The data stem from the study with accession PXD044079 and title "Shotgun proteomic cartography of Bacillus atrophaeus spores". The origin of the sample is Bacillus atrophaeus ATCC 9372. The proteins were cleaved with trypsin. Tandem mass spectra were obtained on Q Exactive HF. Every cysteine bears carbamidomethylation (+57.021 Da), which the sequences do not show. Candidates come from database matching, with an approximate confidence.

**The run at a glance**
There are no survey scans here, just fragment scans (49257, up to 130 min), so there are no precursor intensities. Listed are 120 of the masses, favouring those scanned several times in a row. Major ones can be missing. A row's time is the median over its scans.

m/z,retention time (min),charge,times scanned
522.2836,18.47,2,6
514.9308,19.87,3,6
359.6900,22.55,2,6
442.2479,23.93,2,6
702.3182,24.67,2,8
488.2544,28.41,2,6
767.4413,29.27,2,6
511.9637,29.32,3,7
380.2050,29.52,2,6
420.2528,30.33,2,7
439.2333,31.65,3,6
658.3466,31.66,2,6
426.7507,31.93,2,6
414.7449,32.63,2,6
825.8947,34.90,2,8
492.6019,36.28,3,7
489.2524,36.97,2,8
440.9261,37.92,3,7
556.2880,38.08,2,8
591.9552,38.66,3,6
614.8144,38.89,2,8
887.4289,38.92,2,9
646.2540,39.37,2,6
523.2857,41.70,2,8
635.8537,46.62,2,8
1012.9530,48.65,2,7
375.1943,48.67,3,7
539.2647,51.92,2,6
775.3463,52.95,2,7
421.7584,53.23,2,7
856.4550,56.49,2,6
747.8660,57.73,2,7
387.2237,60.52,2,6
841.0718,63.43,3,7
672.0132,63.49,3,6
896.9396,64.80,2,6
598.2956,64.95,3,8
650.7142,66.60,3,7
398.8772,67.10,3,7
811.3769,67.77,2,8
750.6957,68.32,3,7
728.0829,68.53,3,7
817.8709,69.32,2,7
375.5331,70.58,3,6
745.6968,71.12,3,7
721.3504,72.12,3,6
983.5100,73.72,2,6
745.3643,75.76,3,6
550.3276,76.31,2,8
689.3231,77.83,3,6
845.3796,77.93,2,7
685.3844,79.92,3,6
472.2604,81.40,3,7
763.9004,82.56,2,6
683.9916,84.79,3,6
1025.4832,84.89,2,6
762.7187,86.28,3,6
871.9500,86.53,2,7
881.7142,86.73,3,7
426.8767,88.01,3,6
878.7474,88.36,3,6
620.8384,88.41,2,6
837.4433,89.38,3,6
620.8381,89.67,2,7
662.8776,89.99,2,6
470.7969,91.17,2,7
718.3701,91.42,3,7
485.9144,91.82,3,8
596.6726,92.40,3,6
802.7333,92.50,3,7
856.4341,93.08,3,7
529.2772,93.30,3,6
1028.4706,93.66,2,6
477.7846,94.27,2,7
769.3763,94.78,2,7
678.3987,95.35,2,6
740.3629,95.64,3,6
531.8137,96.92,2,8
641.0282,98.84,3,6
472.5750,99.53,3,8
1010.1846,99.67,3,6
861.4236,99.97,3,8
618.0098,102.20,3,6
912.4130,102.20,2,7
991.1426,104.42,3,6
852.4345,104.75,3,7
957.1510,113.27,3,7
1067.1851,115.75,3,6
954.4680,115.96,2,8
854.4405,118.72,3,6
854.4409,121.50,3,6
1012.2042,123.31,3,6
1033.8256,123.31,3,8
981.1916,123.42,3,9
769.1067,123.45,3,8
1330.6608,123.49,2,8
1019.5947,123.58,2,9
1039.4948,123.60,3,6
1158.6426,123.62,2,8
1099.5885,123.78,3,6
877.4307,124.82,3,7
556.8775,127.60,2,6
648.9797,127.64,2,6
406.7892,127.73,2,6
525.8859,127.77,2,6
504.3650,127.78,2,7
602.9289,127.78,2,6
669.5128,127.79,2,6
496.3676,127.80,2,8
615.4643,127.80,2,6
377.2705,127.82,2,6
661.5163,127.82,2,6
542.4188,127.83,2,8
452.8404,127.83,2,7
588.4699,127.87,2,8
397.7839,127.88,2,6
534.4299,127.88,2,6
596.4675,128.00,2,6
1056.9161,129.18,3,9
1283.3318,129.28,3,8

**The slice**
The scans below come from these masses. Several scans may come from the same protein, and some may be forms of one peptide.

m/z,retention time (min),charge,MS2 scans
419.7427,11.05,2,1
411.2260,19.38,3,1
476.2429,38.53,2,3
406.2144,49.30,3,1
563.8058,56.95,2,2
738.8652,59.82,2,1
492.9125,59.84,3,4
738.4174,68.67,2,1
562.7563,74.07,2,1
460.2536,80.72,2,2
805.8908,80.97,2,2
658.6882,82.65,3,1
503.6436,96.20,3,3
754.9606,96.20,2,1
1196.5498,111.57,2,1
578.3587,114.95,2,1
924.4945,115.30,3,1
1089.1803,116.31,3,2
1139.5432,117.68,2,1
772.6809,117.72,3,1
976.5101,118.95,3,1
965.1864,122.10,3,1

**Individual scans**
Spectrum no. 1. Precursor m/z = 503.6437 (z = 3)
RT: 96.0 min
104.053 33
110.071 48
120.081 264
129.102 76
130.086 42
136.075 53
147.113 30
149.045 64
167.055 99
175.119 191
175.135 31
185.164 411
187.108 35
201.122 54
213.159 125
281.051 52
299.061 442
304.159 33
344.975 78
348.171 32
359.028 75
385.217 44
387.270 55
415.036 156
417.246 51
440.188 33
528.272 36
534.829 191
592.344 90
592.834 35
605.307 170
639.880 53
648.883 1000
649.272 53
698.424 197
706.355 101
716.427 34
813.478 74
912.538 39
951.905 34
Best candidate: LVIDRVPSLEIVR (confident)
Protein: Glutamate-1-semialdehyde 2,1-aminomutase (hemL, A0ABM5LZJ0)
Peak assignments: {"y1": 175.119, "y3": 387.270, "y6": 716.427, "y7": 813.478, "y8": 912.538, "y9++": 534.829, "y10++": 592.344, "y11++": 648.883, "y12++": 698.424, "b2": 213.159, "y11-H2O++": 639.880, "a2": 185.164, "internal-SL": 201.122, "internal-IDR": 385.217}

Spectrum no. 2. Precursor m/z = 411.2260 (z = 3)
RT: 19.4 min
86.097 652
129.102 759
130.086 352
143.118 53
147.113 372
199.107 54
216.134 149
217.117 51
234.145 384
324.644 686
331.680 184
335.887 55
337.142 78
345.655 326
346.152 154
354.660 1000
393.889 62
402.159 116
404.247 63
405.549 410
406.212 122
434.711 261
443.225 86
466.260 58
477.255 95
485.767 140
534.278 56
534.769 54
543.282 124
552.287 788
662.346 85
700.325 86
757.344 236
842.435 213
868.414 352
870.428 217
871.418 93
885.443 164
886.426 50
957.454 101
Best candidate: KGDRLEEGISK (confident)
Protein: Glutamate-1-semialdehyde 2,1-aminomutase (hemL, A0ABM5LZJ0)
Peak assignments: {"y1": 147.113, "y2": 234.145, "y4": 404.247, "y8++": 466.260, "y10++": 552.287, "b8": 885.443, "b8++": 443.225, "b10++": 543.282, "y1-H2O": 129.102, "y1-NH3": 130.086, "y2-H2O": 216.134, "y2-NH3": 217.117, "b8-NH3": 868.414, "b8-NH3++": 434.711, "b10-H2O++": 534.278, "b10-NH3++": 534.769, "parent-NH3+++": 405.549, "imm. L/I": 86.097}

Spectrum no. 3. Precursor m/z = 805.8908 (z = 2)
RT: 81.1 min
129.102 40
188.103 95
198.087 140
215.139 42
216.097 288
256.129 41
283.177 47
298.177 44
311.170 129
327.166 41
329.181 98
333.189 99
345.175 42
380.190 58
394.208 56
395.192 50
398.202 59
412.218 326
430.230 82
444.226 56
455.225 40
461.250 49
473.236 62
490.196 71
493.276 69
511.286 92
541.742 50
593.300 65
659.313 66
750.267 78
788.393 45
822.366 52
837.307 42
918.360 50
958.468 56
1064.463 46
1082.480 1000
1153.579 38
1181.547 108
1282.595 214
Best candidate: NTITVPYNDMESVK (fairly confident)
Protein: Glutamate-1-semialdehyde 2,1-aminomutase (hemL, A0ABM5LZJ0)
Peak assignments: {"y5": 593.300, "y7": 822.366, "y9": 1082.480, "y9++": 541.742, "y10": 1181.547, "y11": 1282.595, "b2": 216.097, "b3": 329.181, "b4": 430.230, "y1-H2O": 129.102, "y9-H2O": 1064.463, "b2-H2O": 198.087, "b3-H2O": 311.170, "b4-H2O": 412.218, "b5-H2O": 511.286, "a2": 188.103, "internal-TI": 215.139, "internal-TVP": 298.177, "internal-PYND": 490.196}

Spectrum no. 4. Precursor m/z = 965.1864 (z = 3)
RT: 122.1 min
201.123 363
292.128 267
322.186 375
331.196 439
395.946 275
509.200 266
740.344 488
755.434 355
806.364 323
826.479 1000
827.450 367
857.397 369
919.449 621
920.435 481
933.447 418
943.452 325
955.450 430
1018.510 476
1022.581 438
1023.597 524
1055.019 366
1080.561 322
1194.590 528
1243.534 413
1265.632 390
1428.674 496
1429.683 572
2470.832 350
Best candidate: ARDLSVIAPVLETVYANVQIYEAETK selected as M+1 (fairly confident)
Protein: 2-dehydropantoate 2-reductase (BATR1942_04985, A0ABN3Z831)
Peak assignments: {"y6": 740.344, "y9": 1080.561, "y10": 1194.590, "y11": 1265.632, "y12": 1428.674, "b7": 755.434, "b8": 826.479, "b10": 1022.581, "y12 isotope": 1429.683}

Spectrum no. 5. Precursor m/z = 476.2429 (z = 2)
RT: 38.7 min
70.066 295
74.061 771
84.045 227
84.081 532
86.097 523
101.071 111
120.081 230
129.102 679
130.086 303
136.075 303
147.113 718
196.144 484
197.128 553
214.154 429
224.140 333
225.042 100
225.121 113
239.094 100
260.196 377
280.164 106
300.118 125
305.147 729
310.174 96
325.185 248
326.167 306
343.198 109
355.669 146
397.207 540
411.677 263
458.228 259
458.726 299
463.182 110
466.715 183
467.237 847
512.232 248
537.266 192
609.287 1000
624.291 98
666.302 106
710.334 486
Best candidate: QLTPDSYK (confident)
Protein: Glutamate-1-semialdehyde 2,1-aminomutase (hemL, A0ABM5LZJ0)
Peak assignments: {"y1": 147.113, "y2": 310.174, "y3": 397.207, "y4": 512.232, "y5": 609.287, "y5++": 305.147, "y6": 710.334, "y6++": 355.669, "b3": 343.198, "y1-H2O": 129.102, "y1-NH3": 130.086, "b2-H2O": 224.140, "b2-NH3": 225.121, "b3-H2O": 325.185, "b3-NH3": 326.167, "b5-H2O": 537.266, "b6-H2O": 624.291, "a1": 101.071, "a2": 214.154, "parent-H2O++": 467.237, "internal-PDS": 300.118, "internal-PDSY": 463.182, "imm. P": 70.066, "imm. T": 74.061, "imm. Q-NH3": 84.045, "imm. K-NH3": 84.081, "imm. L/I": 86.097, "imm. Y": 136.075}

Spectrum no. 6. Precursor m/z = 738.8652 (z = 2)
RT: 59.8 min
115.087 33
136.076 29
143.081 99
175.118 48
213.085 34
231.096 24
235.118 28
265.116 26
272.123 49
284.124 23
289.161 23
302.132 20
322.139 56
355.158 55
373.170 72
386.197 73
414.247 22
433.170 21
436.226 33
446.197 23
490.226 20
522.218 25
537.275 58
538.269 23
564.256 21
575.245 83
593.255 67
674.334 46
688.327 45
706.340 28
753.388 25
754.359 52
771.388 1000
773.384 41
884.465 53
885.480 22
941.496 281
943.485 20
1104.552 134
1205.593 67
Best candidate: AAETYGIPHTFNR (confident)
Protein: Glutamate-1-semialdehyde 2,1-aminomutase (hemL, A0ABM5LZJ0)
Peak assignments: {"y1": 175.118, "y2": 289.161, "y3": 436.226, "y4": 537.275, "y5": 674.334, "y6": 771.388, "y6++": 386.197, "y7": 884.465, "y8": 941.496, "y9": 1104.552, "y10": 1205.593, "b2": 143.081, "b3": 272.123, "b4": 373.170, "b6": 593.255, "b7": 706.340, "y6-NH3": 754.359, "b4-H2O": 355.158, "b6-H2O": 575.245, "b7-H2O": 688.327, "a2": 115.087, "internal-ET-H2O": 213.085, "internal-ET": 231.096, "internal-PH": 235.118, "internal-TY": 265.116, "internal-AET-H2O": 284.124, "internal-AET": 302.132, "internal-TYG": 322.139, "imm. Y": 136.076}

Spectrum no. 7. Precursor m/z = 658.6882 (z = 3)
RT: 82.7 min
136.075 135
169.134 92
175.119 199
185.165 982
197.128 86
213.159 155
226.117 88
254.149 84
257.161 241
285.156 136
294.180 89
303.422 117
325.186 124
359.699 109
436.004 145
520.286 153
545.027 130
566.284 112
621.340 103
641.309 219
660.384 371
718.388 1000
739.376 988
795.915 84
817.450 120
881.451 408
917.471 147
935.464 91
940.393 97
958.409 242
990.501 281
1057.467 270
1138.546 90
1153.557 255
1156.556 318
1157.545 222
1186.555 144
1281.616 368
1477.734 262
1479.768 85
Best candidate: VIGGGLPVGAYGGKAEIMER (fairly confident)
Protein: Glutamate-1-semialdehyde 2,1-aminomutase (hemL, A0ABM5LZJ0)
Peak assignments: {"y1": 175.119, "y9": 990.501, "y10": 1153.557, "y12": 1281.616, "y12++": 641.309, "y14": 1477.734, "y14++": 739.376, "y15++": 795.915, "y18++": 881.451, "b2": 213.159, "a2": 185.165, "internal-PV-CO": 169.134, "internal-PV": 197.128, "internal-PVG": 254.149, "internal-GKA": 257.161, "internal-IGGG": 285.156, "internal-GGLP": 325.186, "imm. Y": 136.075}

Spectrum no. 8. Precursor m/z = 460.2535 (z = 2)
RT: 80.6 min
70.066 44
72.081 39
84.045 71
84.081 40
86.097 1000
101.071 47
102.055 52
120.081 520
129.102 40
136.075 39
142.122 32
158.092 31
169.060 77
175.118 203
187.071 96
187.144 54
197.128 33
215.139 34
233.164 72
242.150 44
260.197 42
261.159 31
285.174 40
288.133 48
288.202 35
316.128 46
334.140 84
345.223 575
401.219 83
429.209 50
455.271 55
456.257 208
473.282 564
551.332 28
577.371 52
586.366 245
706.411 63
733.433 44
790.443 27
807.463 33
Best candidate: EGFLQGLR (confident)
Protein: Glutamate-1-semialdehyde 2,1-aminomutase (hemL, A0ABM5LZJ0)
Peak assignments: {"y1": 175.118, "y2": 288.202, "y3": 345.223, "y4": 473.282, "y5": 586.366, "y6": 733.433, "b2": 187.071, "b3": 334.140, "y1-NH3": 158.092, "y4-H2O": 455.271, "y4-NH3": 456.257, "y5-NH3++": 285.174, "b2-H2O": 169.060, "b3-H2O": 316.128, "b4-H2O": 429.209, "a1": 102.055, "internal-FL-CO": 233.164, "internal-LQ": 242.150, "internal-FL": 261.159, "imm. E-H2O": 84.045, "imm. L/I": 86.097, "imm. Q": 101.071, "imm. F": 120.081}

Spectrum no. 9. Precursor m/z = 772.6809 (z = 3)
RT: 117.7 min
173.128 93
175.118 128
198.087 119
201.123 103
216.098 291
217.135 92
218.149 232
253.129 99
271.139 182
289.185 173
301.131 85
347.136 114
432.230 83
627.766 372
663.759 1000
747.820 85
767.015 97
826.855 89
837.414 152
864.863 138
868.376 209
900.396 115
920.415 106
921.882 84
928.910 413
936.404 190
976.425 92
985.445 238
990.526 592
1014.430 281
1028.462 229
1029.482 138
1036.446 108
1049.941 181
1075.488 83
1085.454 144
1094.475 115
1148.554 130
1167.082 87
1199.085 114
Best candidate: AGSMIGFFFTNDPVVNYEAAK plus a calcium ion in place of two protons (+37.947 Da), site not determined (tentative)
Protein: Glutamate-1-semialdehyde 2,1-aminomutase (hemL, A0ABM5LZJ0), if the peptide is right
Peak assignments: {"y2": 218.149, "y3": 289.185, "y9": 990.526, "y14++": 826.855, "y15++": 900.396, "y16++": 928.910, "y17++": 985.445, "y19++": 1094.475, "b3": 216.098, "b4": 347.136, "y2-NH3": 201.123, "y17-H2O++": 976.425, "b3-H2O": 198.087, "parent-NH3+++": 767.015}

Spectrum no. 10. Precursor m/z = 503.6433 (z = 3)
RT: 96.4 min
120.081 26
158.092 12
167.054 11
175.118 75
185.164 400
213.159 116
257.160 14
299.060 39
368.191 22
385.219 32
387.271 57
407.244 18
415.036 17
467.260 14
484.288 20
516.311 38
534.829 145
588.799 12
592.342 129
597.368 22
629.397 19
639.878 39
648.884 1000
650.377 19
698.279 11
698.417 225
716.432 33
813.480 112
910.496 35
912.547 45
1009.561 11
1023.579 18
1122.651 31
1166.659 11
Same precursor as scan 1 and at about the same time. Shared peaks include scan 1's y3, y6, y7, y8, y9++, y10++, y11++ and y12++.
Best candidate: LVIDRVPSLEIVR (confident)
Protein: Glutamate-1-semialdehyde 2,1-aminomutase (hemL, A0ABM5LZJ0)
Peak assignments: {"y1": 175.118, "y3": 387.271, "y4": 516.311, "y5": 629.397, "y6": 716.432, "y7": 813.480, "y7++": 407.244, "y8": 912.547, "y9++": 534.829, "y10++": 592.342, "y11++": 648.884, "y12++": 698.417, "b2": 213.159, "b5": 597.368, "b10": 1122.651, "y1-NH3": 158.092, "y2-NH3": 257.160, "y10-NH3": 1166.659, "y11-H2O++": 639.878, "a2": 185.164, "internal-IDR": 385.219, "internal-VIDR": 484.288}

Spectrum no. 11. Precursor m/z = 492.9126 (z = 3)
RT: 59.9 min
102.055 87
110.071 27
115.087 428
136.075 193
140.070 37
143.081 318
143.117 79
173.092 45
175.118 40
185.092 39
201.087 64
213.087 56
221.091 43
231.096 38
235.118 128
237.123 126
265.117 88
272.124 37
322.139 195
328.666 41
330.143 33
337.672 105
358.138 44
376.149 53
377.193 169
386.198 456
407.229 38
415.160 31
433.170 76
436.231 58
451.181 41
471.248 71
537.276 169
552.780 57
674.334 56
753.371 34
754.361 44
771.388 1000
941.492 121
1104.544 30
The same neutral mass as scan 6, in a different charge state and at about the same time. Recurring here: that scan's y1, y3, y4, y5, y6, y6++, y8 and y9.
Best candidate: AAETYGIPHTFNR (confident)
Protein: Glutamate-1-semialdehyde 2,1-aminomutase (hemL, A0ABM5LZJ0)
Peak assignments: {"y1": 175.118, "y3": 436.231, "y4": 537.276, "y5": 674.334, "y5++": 337.672, "y6": 771.388, "y6++": 386.198, "y8": 941.492, "y8++": 471.248, "y9": 1104.544, "y9++": 552.780, "b2": 143.081, "b3": 272.124, "y5-H2O++": 328.666, "y6-H2O": 753.371, "y6-NH3": 754.361, "y6-H2O++": 377.193, "a2": 115.087, "internal-AE-CO": 173.092, "internal-AE": 201.087, "internal-ET-H2O": 213.087, "internal-YG": 221.091, "internal-ET": 231.096, "internal-PH": 235.118, "internal-TY-CO": 237.123, "internal-TY": 265.117, "internal-TYG": 322.139, "internal-ETYG": 451.181, "imm. E": 102.055, "imm. H": 110.071, "imm. Y": 136.075}

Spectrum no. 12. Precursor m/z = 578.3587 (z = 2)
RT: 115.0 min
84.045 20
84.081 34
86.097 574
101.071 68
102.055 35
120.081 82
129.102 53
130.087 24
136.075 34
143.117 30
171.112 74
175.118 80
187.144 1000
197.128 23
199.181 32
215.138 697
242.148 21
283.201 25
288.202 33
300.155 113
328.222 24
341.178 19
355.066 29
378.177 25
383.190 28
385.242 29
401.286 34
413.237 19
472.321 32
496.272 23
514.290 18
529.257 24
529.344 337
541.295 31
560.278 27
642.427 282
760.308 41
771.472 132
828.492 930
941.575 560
Best candidate: TLIGEIGAILR (confident)
Protein: 2-dehydropantoate 2-reductase (BATR1942_04985, A0ABN3Z831)
Peak assignments: {"y1": 175.118, "y2": 288.202, "y3": 401.286, "y4": 472.321, "y5": 529.344, "y6": 642.427, "y7": 771.472, "y8": 828.492, "y9": 941.575, "b2": 215.138, "b3": 328.222, "b4": 385.242, "b5": 514.290, "b2-H2O": 197.128, "b5-H2O": 496.272, "a2": 187.144, "internal-IG-CO": 143.117, "internal-IG": 171.112, "internal-IGA": 242.148, "internal-IGE": 300.155, "internal-LIGE": 413.237, "imm. E-H2O": 84.045, "imm. L/I": 86.097, "imm. E": 102.055}

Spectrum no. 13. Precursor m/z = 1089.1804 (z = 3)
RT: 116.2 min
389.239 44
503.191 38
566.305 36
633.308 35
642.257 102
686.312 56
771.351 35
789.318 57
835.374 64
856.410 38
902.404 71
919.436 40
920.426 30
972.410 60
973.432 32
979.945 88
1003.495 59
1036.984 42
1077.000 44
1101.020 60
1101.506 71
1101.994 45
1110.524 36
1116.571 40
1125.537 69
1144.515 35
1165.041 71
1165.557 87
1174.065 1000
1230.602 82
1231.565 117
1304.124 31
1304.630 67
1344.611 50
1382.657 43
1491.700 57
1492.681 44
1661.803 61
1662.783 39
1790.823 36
Best candidate: GMANEGVFLPPSQFEGLFLSTAHSDEDIEK (confident)
Protein: Glutamate-1-semialdehyde 2,1-aminomutase (hemL, A0ABM5LZJ0)
Peak assignments: {"y3": 389.239, "y5": 633.308, "y7": 835.374, "y8": 972.410, "y10": 1144.515, "y11": 1231.565, "y12": 1344.611, "y13": 1491.700, "y15": 1661.803, "y16": 1790.823, "y19++": 1077.000, "y20++": 1125.537, "y21++": 1174.065, "y22++": 1230.602, "y23++": 1304.124, "b5": 503.191, "b9": 919.436, "y21-H2O++": 1165.041, "y21-NH3++": 1165.557, "b7-NH3": 642.257, "b8-NH3": 789.318, "b9-NH3": 902.404, "internal-PPSQFE": 686.312, "y23++ isotope": 1304.630}

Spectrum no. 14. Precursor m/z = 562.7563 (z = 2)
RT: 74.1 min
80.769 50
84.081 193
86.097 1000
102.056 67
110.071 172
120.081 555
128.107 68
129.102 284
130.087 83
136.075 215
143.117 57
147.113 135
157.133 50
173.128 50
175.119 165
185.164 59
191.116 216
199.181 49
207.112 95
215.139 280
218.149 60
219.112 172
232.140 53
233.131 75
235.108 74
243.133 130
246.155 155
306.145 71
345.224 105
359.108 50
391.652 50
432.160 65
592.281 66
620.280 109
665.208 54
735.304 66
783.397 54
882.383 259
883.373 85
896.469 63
Best candidate: IEFDCDGIR (confident)
Protein: Formyltetrahydrofolate deformylase (purU, A0ABN3ZA75)
Peak assignments: {"y1": 175.119, "y3": 345.224, "y5": 620.280, "y6": 735.304, "y7": 882.383, "b2": 243.133, "a2": 215.139, "imm. L/I": 86.097, "imm. E": 102.056, "imm. F": 120.081}

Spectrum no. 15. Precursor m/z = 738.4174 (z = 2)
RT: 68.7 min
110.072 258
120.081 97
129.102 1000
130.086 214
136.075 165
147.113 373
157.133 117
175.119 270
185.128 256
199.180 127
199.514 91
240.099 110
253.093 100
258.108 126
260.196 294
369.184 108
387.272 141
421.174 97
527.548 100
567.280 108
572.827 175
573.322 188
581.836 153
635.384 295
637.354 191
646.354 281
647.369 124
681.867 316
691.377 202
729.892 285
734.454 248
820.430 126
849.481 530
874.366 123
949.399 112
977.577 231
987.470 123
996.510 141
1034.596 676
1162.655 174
Best candidate: LAEQGKDVTFLVR (confident)
Protein: 2-dehydropantoate 2-reductase (BATR1942_04985, A0ABN3Z831)
Peak assignments: {"y1": 175.119, "y3": 387.272, "y5": 635.384, "y6": 734.454, "y7": 849.481, "y8": 977.577, "y9": 1034.596, "y10": 1162.655, "y10++": 581.836, "y11++": 646.354, "y12++": 681.867, "b2": 185.128, "y10-H2O++": 572.827, "y10-NH3++": 573.322, "y11-H2O++": 637.354, "a2": 157.133, "parent-NH3++": 729.892, "internal-EQ-H2O": 240.099, "internal-EQ": 258.108, "imm. F": 120.081}

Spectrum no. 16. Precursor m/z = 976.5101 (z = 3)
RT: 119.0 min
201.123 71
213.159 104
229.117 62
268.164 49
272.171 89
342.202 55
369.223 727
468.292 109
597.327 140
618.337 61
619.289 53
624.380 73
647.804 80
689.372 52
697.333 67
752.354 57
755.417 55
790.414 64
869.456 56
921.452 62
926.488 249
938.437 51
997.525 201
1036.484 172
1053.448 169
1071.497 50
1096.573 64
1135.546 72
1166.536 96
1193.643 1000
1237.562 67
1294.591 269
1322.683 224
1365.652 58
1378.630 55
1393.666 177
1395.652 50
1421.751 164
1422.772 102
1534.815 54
Best candidate: LAFQEYGEDIAGVIVEPVAGNMGVVPPR (fairly confident)
Protein: Glutamate-1-semialdehyde 2,1-aminomutase (hemL, A0ABM5LZJ0)
Peak assignments: {"y2": 272.171, "y3": 369.223, "y4": 468.292, "y6": 624.380, "y7": 755.417, "y8": 869.456, "y9": 926.488, "y10": 997.525, "y11": 1096.573, "y12": 1193.643, "y12++": 597.327, "y13": 1322.683, "y14": 1421.751, "y15": 1534.815, "b6": 752.354, "b8": 938.437, "b9": 1053.448, "b10": 1166.536, "b11": 1237.562, "b12": 1294.591, "b13": 1393.666, "internal-DI-CO": 201.123, "internal-DI": 229.117, "internal-PVA": 268.164}
Likely also present: LVEVQQTSAMLTTFNEVDMTAVMNVR/3 at m/z 976.49, with b2 213.159, b3 342.202, y5 618.337, y6 689.372, y9 1036.484

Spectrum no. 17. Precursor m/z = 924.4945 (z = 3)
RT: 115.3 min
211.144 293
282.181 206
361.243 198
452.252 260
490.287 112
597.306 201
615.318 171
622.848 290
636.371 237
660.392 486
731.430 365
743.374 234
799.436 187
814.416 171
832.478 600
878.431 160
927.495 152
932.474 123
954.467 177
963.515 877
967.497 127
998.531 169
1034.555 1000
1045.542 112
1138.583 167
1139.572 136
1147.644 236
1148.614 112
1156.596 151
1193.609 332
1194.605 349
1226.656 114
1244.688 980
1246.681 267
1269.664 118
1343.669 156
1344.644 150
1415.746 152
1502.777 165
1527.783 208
Best candidate: IAPSGPIYQAGTLSGNPLAMTAGLETLK (confident)
Protein: Glutamate-1-semialdehyde 2,1-aminomutase (hemL, A0ABM5LZJ0)
Peak assignments: {"y3": 361.243, "y4": 490.287, "y6": 660.392, "y7": 731.430, "y8": 832.478, "y9": 963.515, "y10": 1034.555, "y11": 1147.644, "y12": 1244.688, "y12++": 622.848, "y14": 1415.746, "y15": 1502.777, "b3": 282.181, "b7": 636.371, "b8": 799.436, "b9": 927.495, "b10": 998.531, "b12": 1156.596, "b16": 1527.783, "y24-NH3++": 1193.609, "b12-H2O": 1138.583, "b12-NH3": 1139.572, "internal-PI": 211.144, "internal-PSGPI": 452.252, "internal-PSGPIY": 615.318}

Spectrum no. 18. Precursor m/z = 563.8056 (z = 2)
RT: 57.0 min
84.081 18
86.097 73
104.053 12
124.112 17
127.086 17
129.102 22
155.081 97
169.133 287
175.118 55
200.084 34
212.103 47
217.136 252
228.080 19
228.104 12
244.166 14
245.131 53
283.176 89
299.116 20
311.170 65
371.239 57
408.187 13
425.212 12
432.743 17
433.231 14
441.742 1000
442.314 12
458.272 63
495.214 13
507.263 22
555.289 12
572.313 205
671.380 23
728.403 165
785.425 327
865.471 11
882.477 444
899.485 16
Best candidate: LMPGGVNSPVR (confident)
Protein: Glutamate-1-semialdehyde 2,1-aminomutase (hemL, A0ABM5LZJ0)
Peak assignments: {"y1": 175.118, "y3": 371.239, "y4": 458.272, "y5": 572.313, "y6": 671.380, "y7": 728.403, "y8": 785.425, "y9": 882.477, "y9++": 441.742, "y10++": 507.263, "b2": 245.131, "b6": 555.289, "y9-NH3++": 433.231, "a2": 217.136, "internal-PG-CO": 127.086, "internal-PG": 155.081, "internal-PGG": 212.103, "internal-PGGV": 311.170, "internal-PGGVN": 425.212, "imm. L/I": 86.097, "imm. M": 104.053}

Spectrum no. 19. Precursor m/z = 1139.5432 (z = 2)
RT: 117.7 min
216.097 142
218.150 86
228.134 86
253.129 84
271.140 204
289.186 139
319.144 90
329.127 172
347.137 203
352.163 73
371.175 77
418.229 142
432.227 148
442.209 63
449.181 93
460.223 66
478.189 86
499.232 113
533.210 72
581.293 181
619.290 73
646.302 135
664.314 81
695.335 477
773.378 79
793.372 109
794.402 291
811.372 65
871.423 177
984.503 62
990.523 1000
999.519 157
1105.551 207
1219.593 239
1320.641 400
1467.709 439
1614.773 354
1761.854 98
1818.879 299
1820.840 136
Best candidate: AGSMIGFFFTNDPVVNYEAAK (confident)
Protein: Glutamate-1-semialdehyde 2,1-aminomutase (hemL, A0ABM5LZJ0)
Peak assignments: {"y2": 218.150, "y3": 289.186, "y4": 418.229, "y5": 581.293, "y6": 695.335, "y7": 794.402, "y9": 990.523, "y10": 1105.551, "y11": 1219.593, "y12": 1320.641, "y13": 1467.709, "y14": 1614.773, "y15": 1761.854, "y16": 1818.879, "b3": 216.097, "b4": 347.137, "b5": 460.223, "b7": 664.314, "b8": 811.372, "b4-H2O": 329.127, "b5-H2O": 442.209, "b6-H2O": 499.232, "b7-H2O": 646.302, "b8-H2O": 793.372, "a4": 319.144, "a5": 432.227, "internal-GFF": 352.163, "internal-FTND": 478.189}

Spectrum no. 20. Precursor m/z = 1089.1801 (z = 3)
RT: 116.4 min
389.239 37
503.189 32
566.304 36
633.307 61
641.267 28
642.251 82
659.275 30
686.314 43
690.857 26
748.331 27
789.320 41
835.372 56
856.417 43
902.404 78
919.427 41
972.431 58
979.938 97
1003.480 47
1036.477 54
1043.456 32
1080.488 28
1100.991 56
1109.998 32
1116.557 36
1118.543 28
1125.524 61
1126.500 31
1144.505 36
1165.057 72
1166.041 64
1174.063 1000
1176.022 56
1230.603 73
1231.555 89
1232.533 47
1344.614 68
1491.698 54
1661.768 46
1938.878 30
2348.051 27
Same precursor as scan 13 and at about the same time. The peaks in common include scan 13's y8, y10, y11, y12, y13, y20++, y21++ and y22++.
Best candidate: GMANEGVFLPPSQFEGLFLSTAHSDEDIEK (confident)
Protein: Glutamate-1-semialdehyde 2,1-aminomutase (hemL, A0ABM5LZJ0)
Peak assignments: {"y3": 389.239, "y5": 633.307, "y6": 748.331, "y7": 835.372, "y8": 972.431, "y9": 1043.456, "y10": 1144.505, "y11": 1231.555, "y12": 1344.614, "y13": 1491.698, "y20++": 1125.524, "y21++": 1174.063, "y22++": 1230.603, "b5": 503.189, "b7": 659.275, "b9": 919.427, "b16": 1661.768, "y10-H2O": 1126.500, "y21-H2O++": 1165.057, "b7-H2O": 641.267, "b7-NH3": 642.251, "b8-NH3": 789.320, "b9-NH3": 902.404, "internal-PPSQFE": 686.314}

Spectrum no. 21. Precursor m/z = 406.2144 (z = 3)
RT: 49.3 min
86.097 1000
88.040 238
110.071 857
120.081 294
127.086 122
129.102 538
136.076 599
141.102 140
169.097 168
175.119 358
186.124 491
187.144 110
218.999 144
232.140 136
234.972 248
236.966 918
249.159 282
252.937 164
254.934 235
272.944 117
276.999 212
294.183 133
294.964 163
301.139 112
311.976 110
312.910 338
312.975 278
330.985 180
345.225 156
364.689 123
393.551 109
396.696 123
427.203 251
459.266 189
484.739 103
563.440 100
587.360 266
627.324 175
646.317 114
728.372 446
Best candidate: DNTDALKNIGR (confident)
Protein: Formyltetrahydrofolate deformylase (purU, A0ABN3ZA75)
Peak assignments: {"y1": 175.119, "y2": 232.140, "y3": 345.225, "y4": 459.266, "y5": 587.360, "y5++": 294.183, "b9-NH3++": 484.739, "a1": 88.040, "imm. L/I": 86.097}

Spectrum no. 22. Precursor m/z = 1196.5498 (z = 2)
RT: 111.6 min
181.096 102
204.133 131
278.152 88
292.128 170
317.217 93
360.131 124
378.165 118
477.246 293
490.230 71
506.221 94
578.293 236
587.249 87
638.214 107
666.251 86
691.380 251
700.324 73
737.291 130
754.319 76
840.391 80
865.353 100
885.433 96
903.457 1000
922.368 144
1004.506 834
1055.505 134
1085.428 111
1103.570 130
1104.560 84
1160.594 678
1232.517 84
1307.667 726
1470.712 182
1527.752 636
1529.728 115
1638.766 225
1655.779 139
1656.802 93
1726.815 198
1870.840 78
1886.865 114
Best candidate: VDYQCAQGYFGVTPDLTCLGK (confident)
Protein: Glutamate-1-semialdehyde 2,1-aminomutase (hemL, A0ABM5LZJ0)
Peak assignments: {"y2": 204.133, "y3": 317.217, "y4": 477.246, "y5": 578.293, "y6": 691.380, "y8": 903.457, "y9": 1004.506, "y10": 1103.570, "y11": 1160.594, "y12": 1307.667, "y13": 1470.712, "y14": 1527.752, "y15": 1655.779, "y16": 1726.815, "y17": 1886.865, "b3": 378.165, "b4": 506.221, "b5": 666.251, "b6": 737.291, "b7": 865.353, "b8": 922.368, "b9": 1085.428, "y8-H2O": 885.433, "y15-NH3": 1638.766, "internal-YQ": 292.128, "internal-QCA": 360.131, "internal-PDLTC": 587.249}

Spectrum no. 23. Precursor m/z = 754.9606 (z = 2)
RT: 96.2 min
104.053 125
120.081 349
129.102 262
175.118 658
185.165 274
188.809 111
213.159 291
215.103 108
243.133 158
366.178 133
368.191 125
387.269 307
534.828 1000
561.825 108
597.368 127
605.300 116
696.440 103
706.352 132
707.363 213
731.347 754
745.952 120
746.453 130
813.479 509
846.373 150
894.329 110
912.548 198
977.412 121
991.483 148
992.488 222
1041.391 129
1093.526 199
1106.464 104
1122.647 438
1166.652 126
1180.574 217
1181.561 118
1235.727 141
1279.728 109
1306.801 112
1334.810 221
Same neutral mass as scan 10, in a different charge state and at about the same time. Recurring here: scan 10's b2, b5, b10, y1, y3, y7, y8 and y9++.
Best candidate: LVIDRVPSLEIVR (confident)
Protein: Glutamate-1-semialdehyde 2,1-aminomutase (hemL, A0ABM5LZJ0)
Peak assignments: {"y1": 175.118, "y3": 387.269, "y7": 813.479, "y8": 912.548, "y9++": 534.828, "b2": 213.159, "b5": 597.368, "b6": 696.440, "b10": 1122.647, "b10++": 561.825, "b11": 1235.727, "b12": 1334.810, "y10-NH3": 1166.652, "y11-NH3": 1279.728, "a2": 185.165, "a12": 1306.801, "parent-H2O++": 745.952, "internal-LE": 243.133, "parent-H2O++ isotope": 746.453}

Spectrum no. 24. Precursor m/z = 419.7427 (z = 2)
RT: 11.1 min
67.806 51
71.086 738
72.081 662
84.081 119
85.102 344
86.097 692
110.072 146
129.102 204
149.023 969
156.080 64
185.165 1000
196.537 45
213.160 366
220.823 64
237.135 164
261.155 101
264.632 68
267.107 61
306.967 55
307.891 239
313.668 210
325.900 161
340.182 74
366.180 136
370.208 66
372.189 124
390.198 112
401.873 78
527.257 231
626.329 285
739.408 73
Best candidate: VIVHENK (confident)
Protein: Formyltetrahydrofolate deformylase (purU, A0ABN3ZA75)
Peak assignments: {"y2": 261.155, "y3": 390.198, "y4": 527.257, "y5": 626.329, "y5++": 313.668, "y6": 739.408, "y6++": 370.208, "b2": 213.160, "y1-H2O": 129.102, "y3-H2O": 372.189, "a2": 185.165, "internal-VH": 237.135, "internal-HE": 267.107, "internal-VHE": 366.180, "imm. V": 72.081, "imm. K-NH3": 84.081, "imm. L/I": 86.097, "imm. H": 110.072}

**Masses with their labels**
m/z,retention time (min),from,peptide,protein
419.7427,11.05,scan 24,VIVHENK,purU
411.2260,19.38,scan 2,KGDRLEEGISK,hemL
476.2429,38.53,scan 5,QLTPDSYK,hemL
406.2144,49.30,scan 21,DNTDALKNIGR,purU
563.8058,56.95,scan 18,LMPGGVNSPVR,hemL
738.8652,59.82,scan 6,AAETYGIPHTFNR,hemL
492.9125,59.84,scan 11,AAETYGIPHTFNR,hemL
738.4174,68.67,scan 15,LAEQGKDVTFLVR,2-dehydropantoate 2-reductase (A0ABN3Z831)
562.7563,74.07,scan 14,IEFDCDGIR,purU
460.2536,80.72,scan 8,EGFLQGLR,hemL
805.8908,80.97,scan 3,NTITVPYNDMESVK,hemL
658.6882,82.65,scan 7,VIGGGLPVGAYGGKAEIMER,hemL
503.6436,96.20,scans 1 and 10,LVIDRVPSLEIVR,hemL
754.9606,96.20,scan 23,LVIDRVPSLEIVR,hemL
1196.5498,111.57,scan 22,VDYQCAQGYFGVTPDLTCLGK,hemL
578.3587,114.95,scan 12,TLIGEIGAILR,2-dehydropantoate 2-reductase (A0ABN3Z831)
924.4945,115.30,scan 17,IAPSGPIYQAGTLSGNPLAMTAGLETLK,hemL
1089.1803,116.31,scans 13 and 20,GMANEGVFLPPSQFEGLFLSTAHSDEDIEK,hemL
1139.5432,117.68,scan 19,AGSMIGFFFTNDPVVNYEAAK,hemL
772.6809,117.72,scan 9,AGSMIGFFFTNDPVVNYEAAK with a calcium ion in place of two protons (+37.947 Da) (unlocalised) (only a guess),"hemL, if the peptide is right"
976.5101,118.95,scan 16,LAFQEYGEDIAGVIVEPVAGNMGVVPPR,hemL
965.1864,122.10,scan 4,ARDLSVIAPVLETVYANVQIYEAETK selected as M+1,2-dehydropantoate 2-reductase (A0ABN3Z831)

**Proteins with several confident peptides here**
- Scans 1, 2, 3, 5, 6, 7, 8, 10, 11, 13, 16, 17, 18, 19, 20, 22 and 23: 13 peptides of Glutamate-1-semialdehyde 2,1-aminomutase (hemL, A0ABM5LZJ0). These scans cover residues 17-27, 101-113, 178-227, 248-324, 329-373 and 386-415 of its 430 residues. Scan 9 may belong here too.
- Scans 4, 12 and 15: 3 peptides of 2-dehydropantoate 2-reductase (BATR1942_04985, A0ABN3Z831). These scans cover residues 19-31, 217-227 and 279-304 of its 304 residues.
- Scans 14, 21 and 24: 3 peptides of Formyltetrahydrofolate deformylase (purU, A0ABN3ZA75). These scans cover residues 66-74, 260-270 and 289-295 of its 300 residues.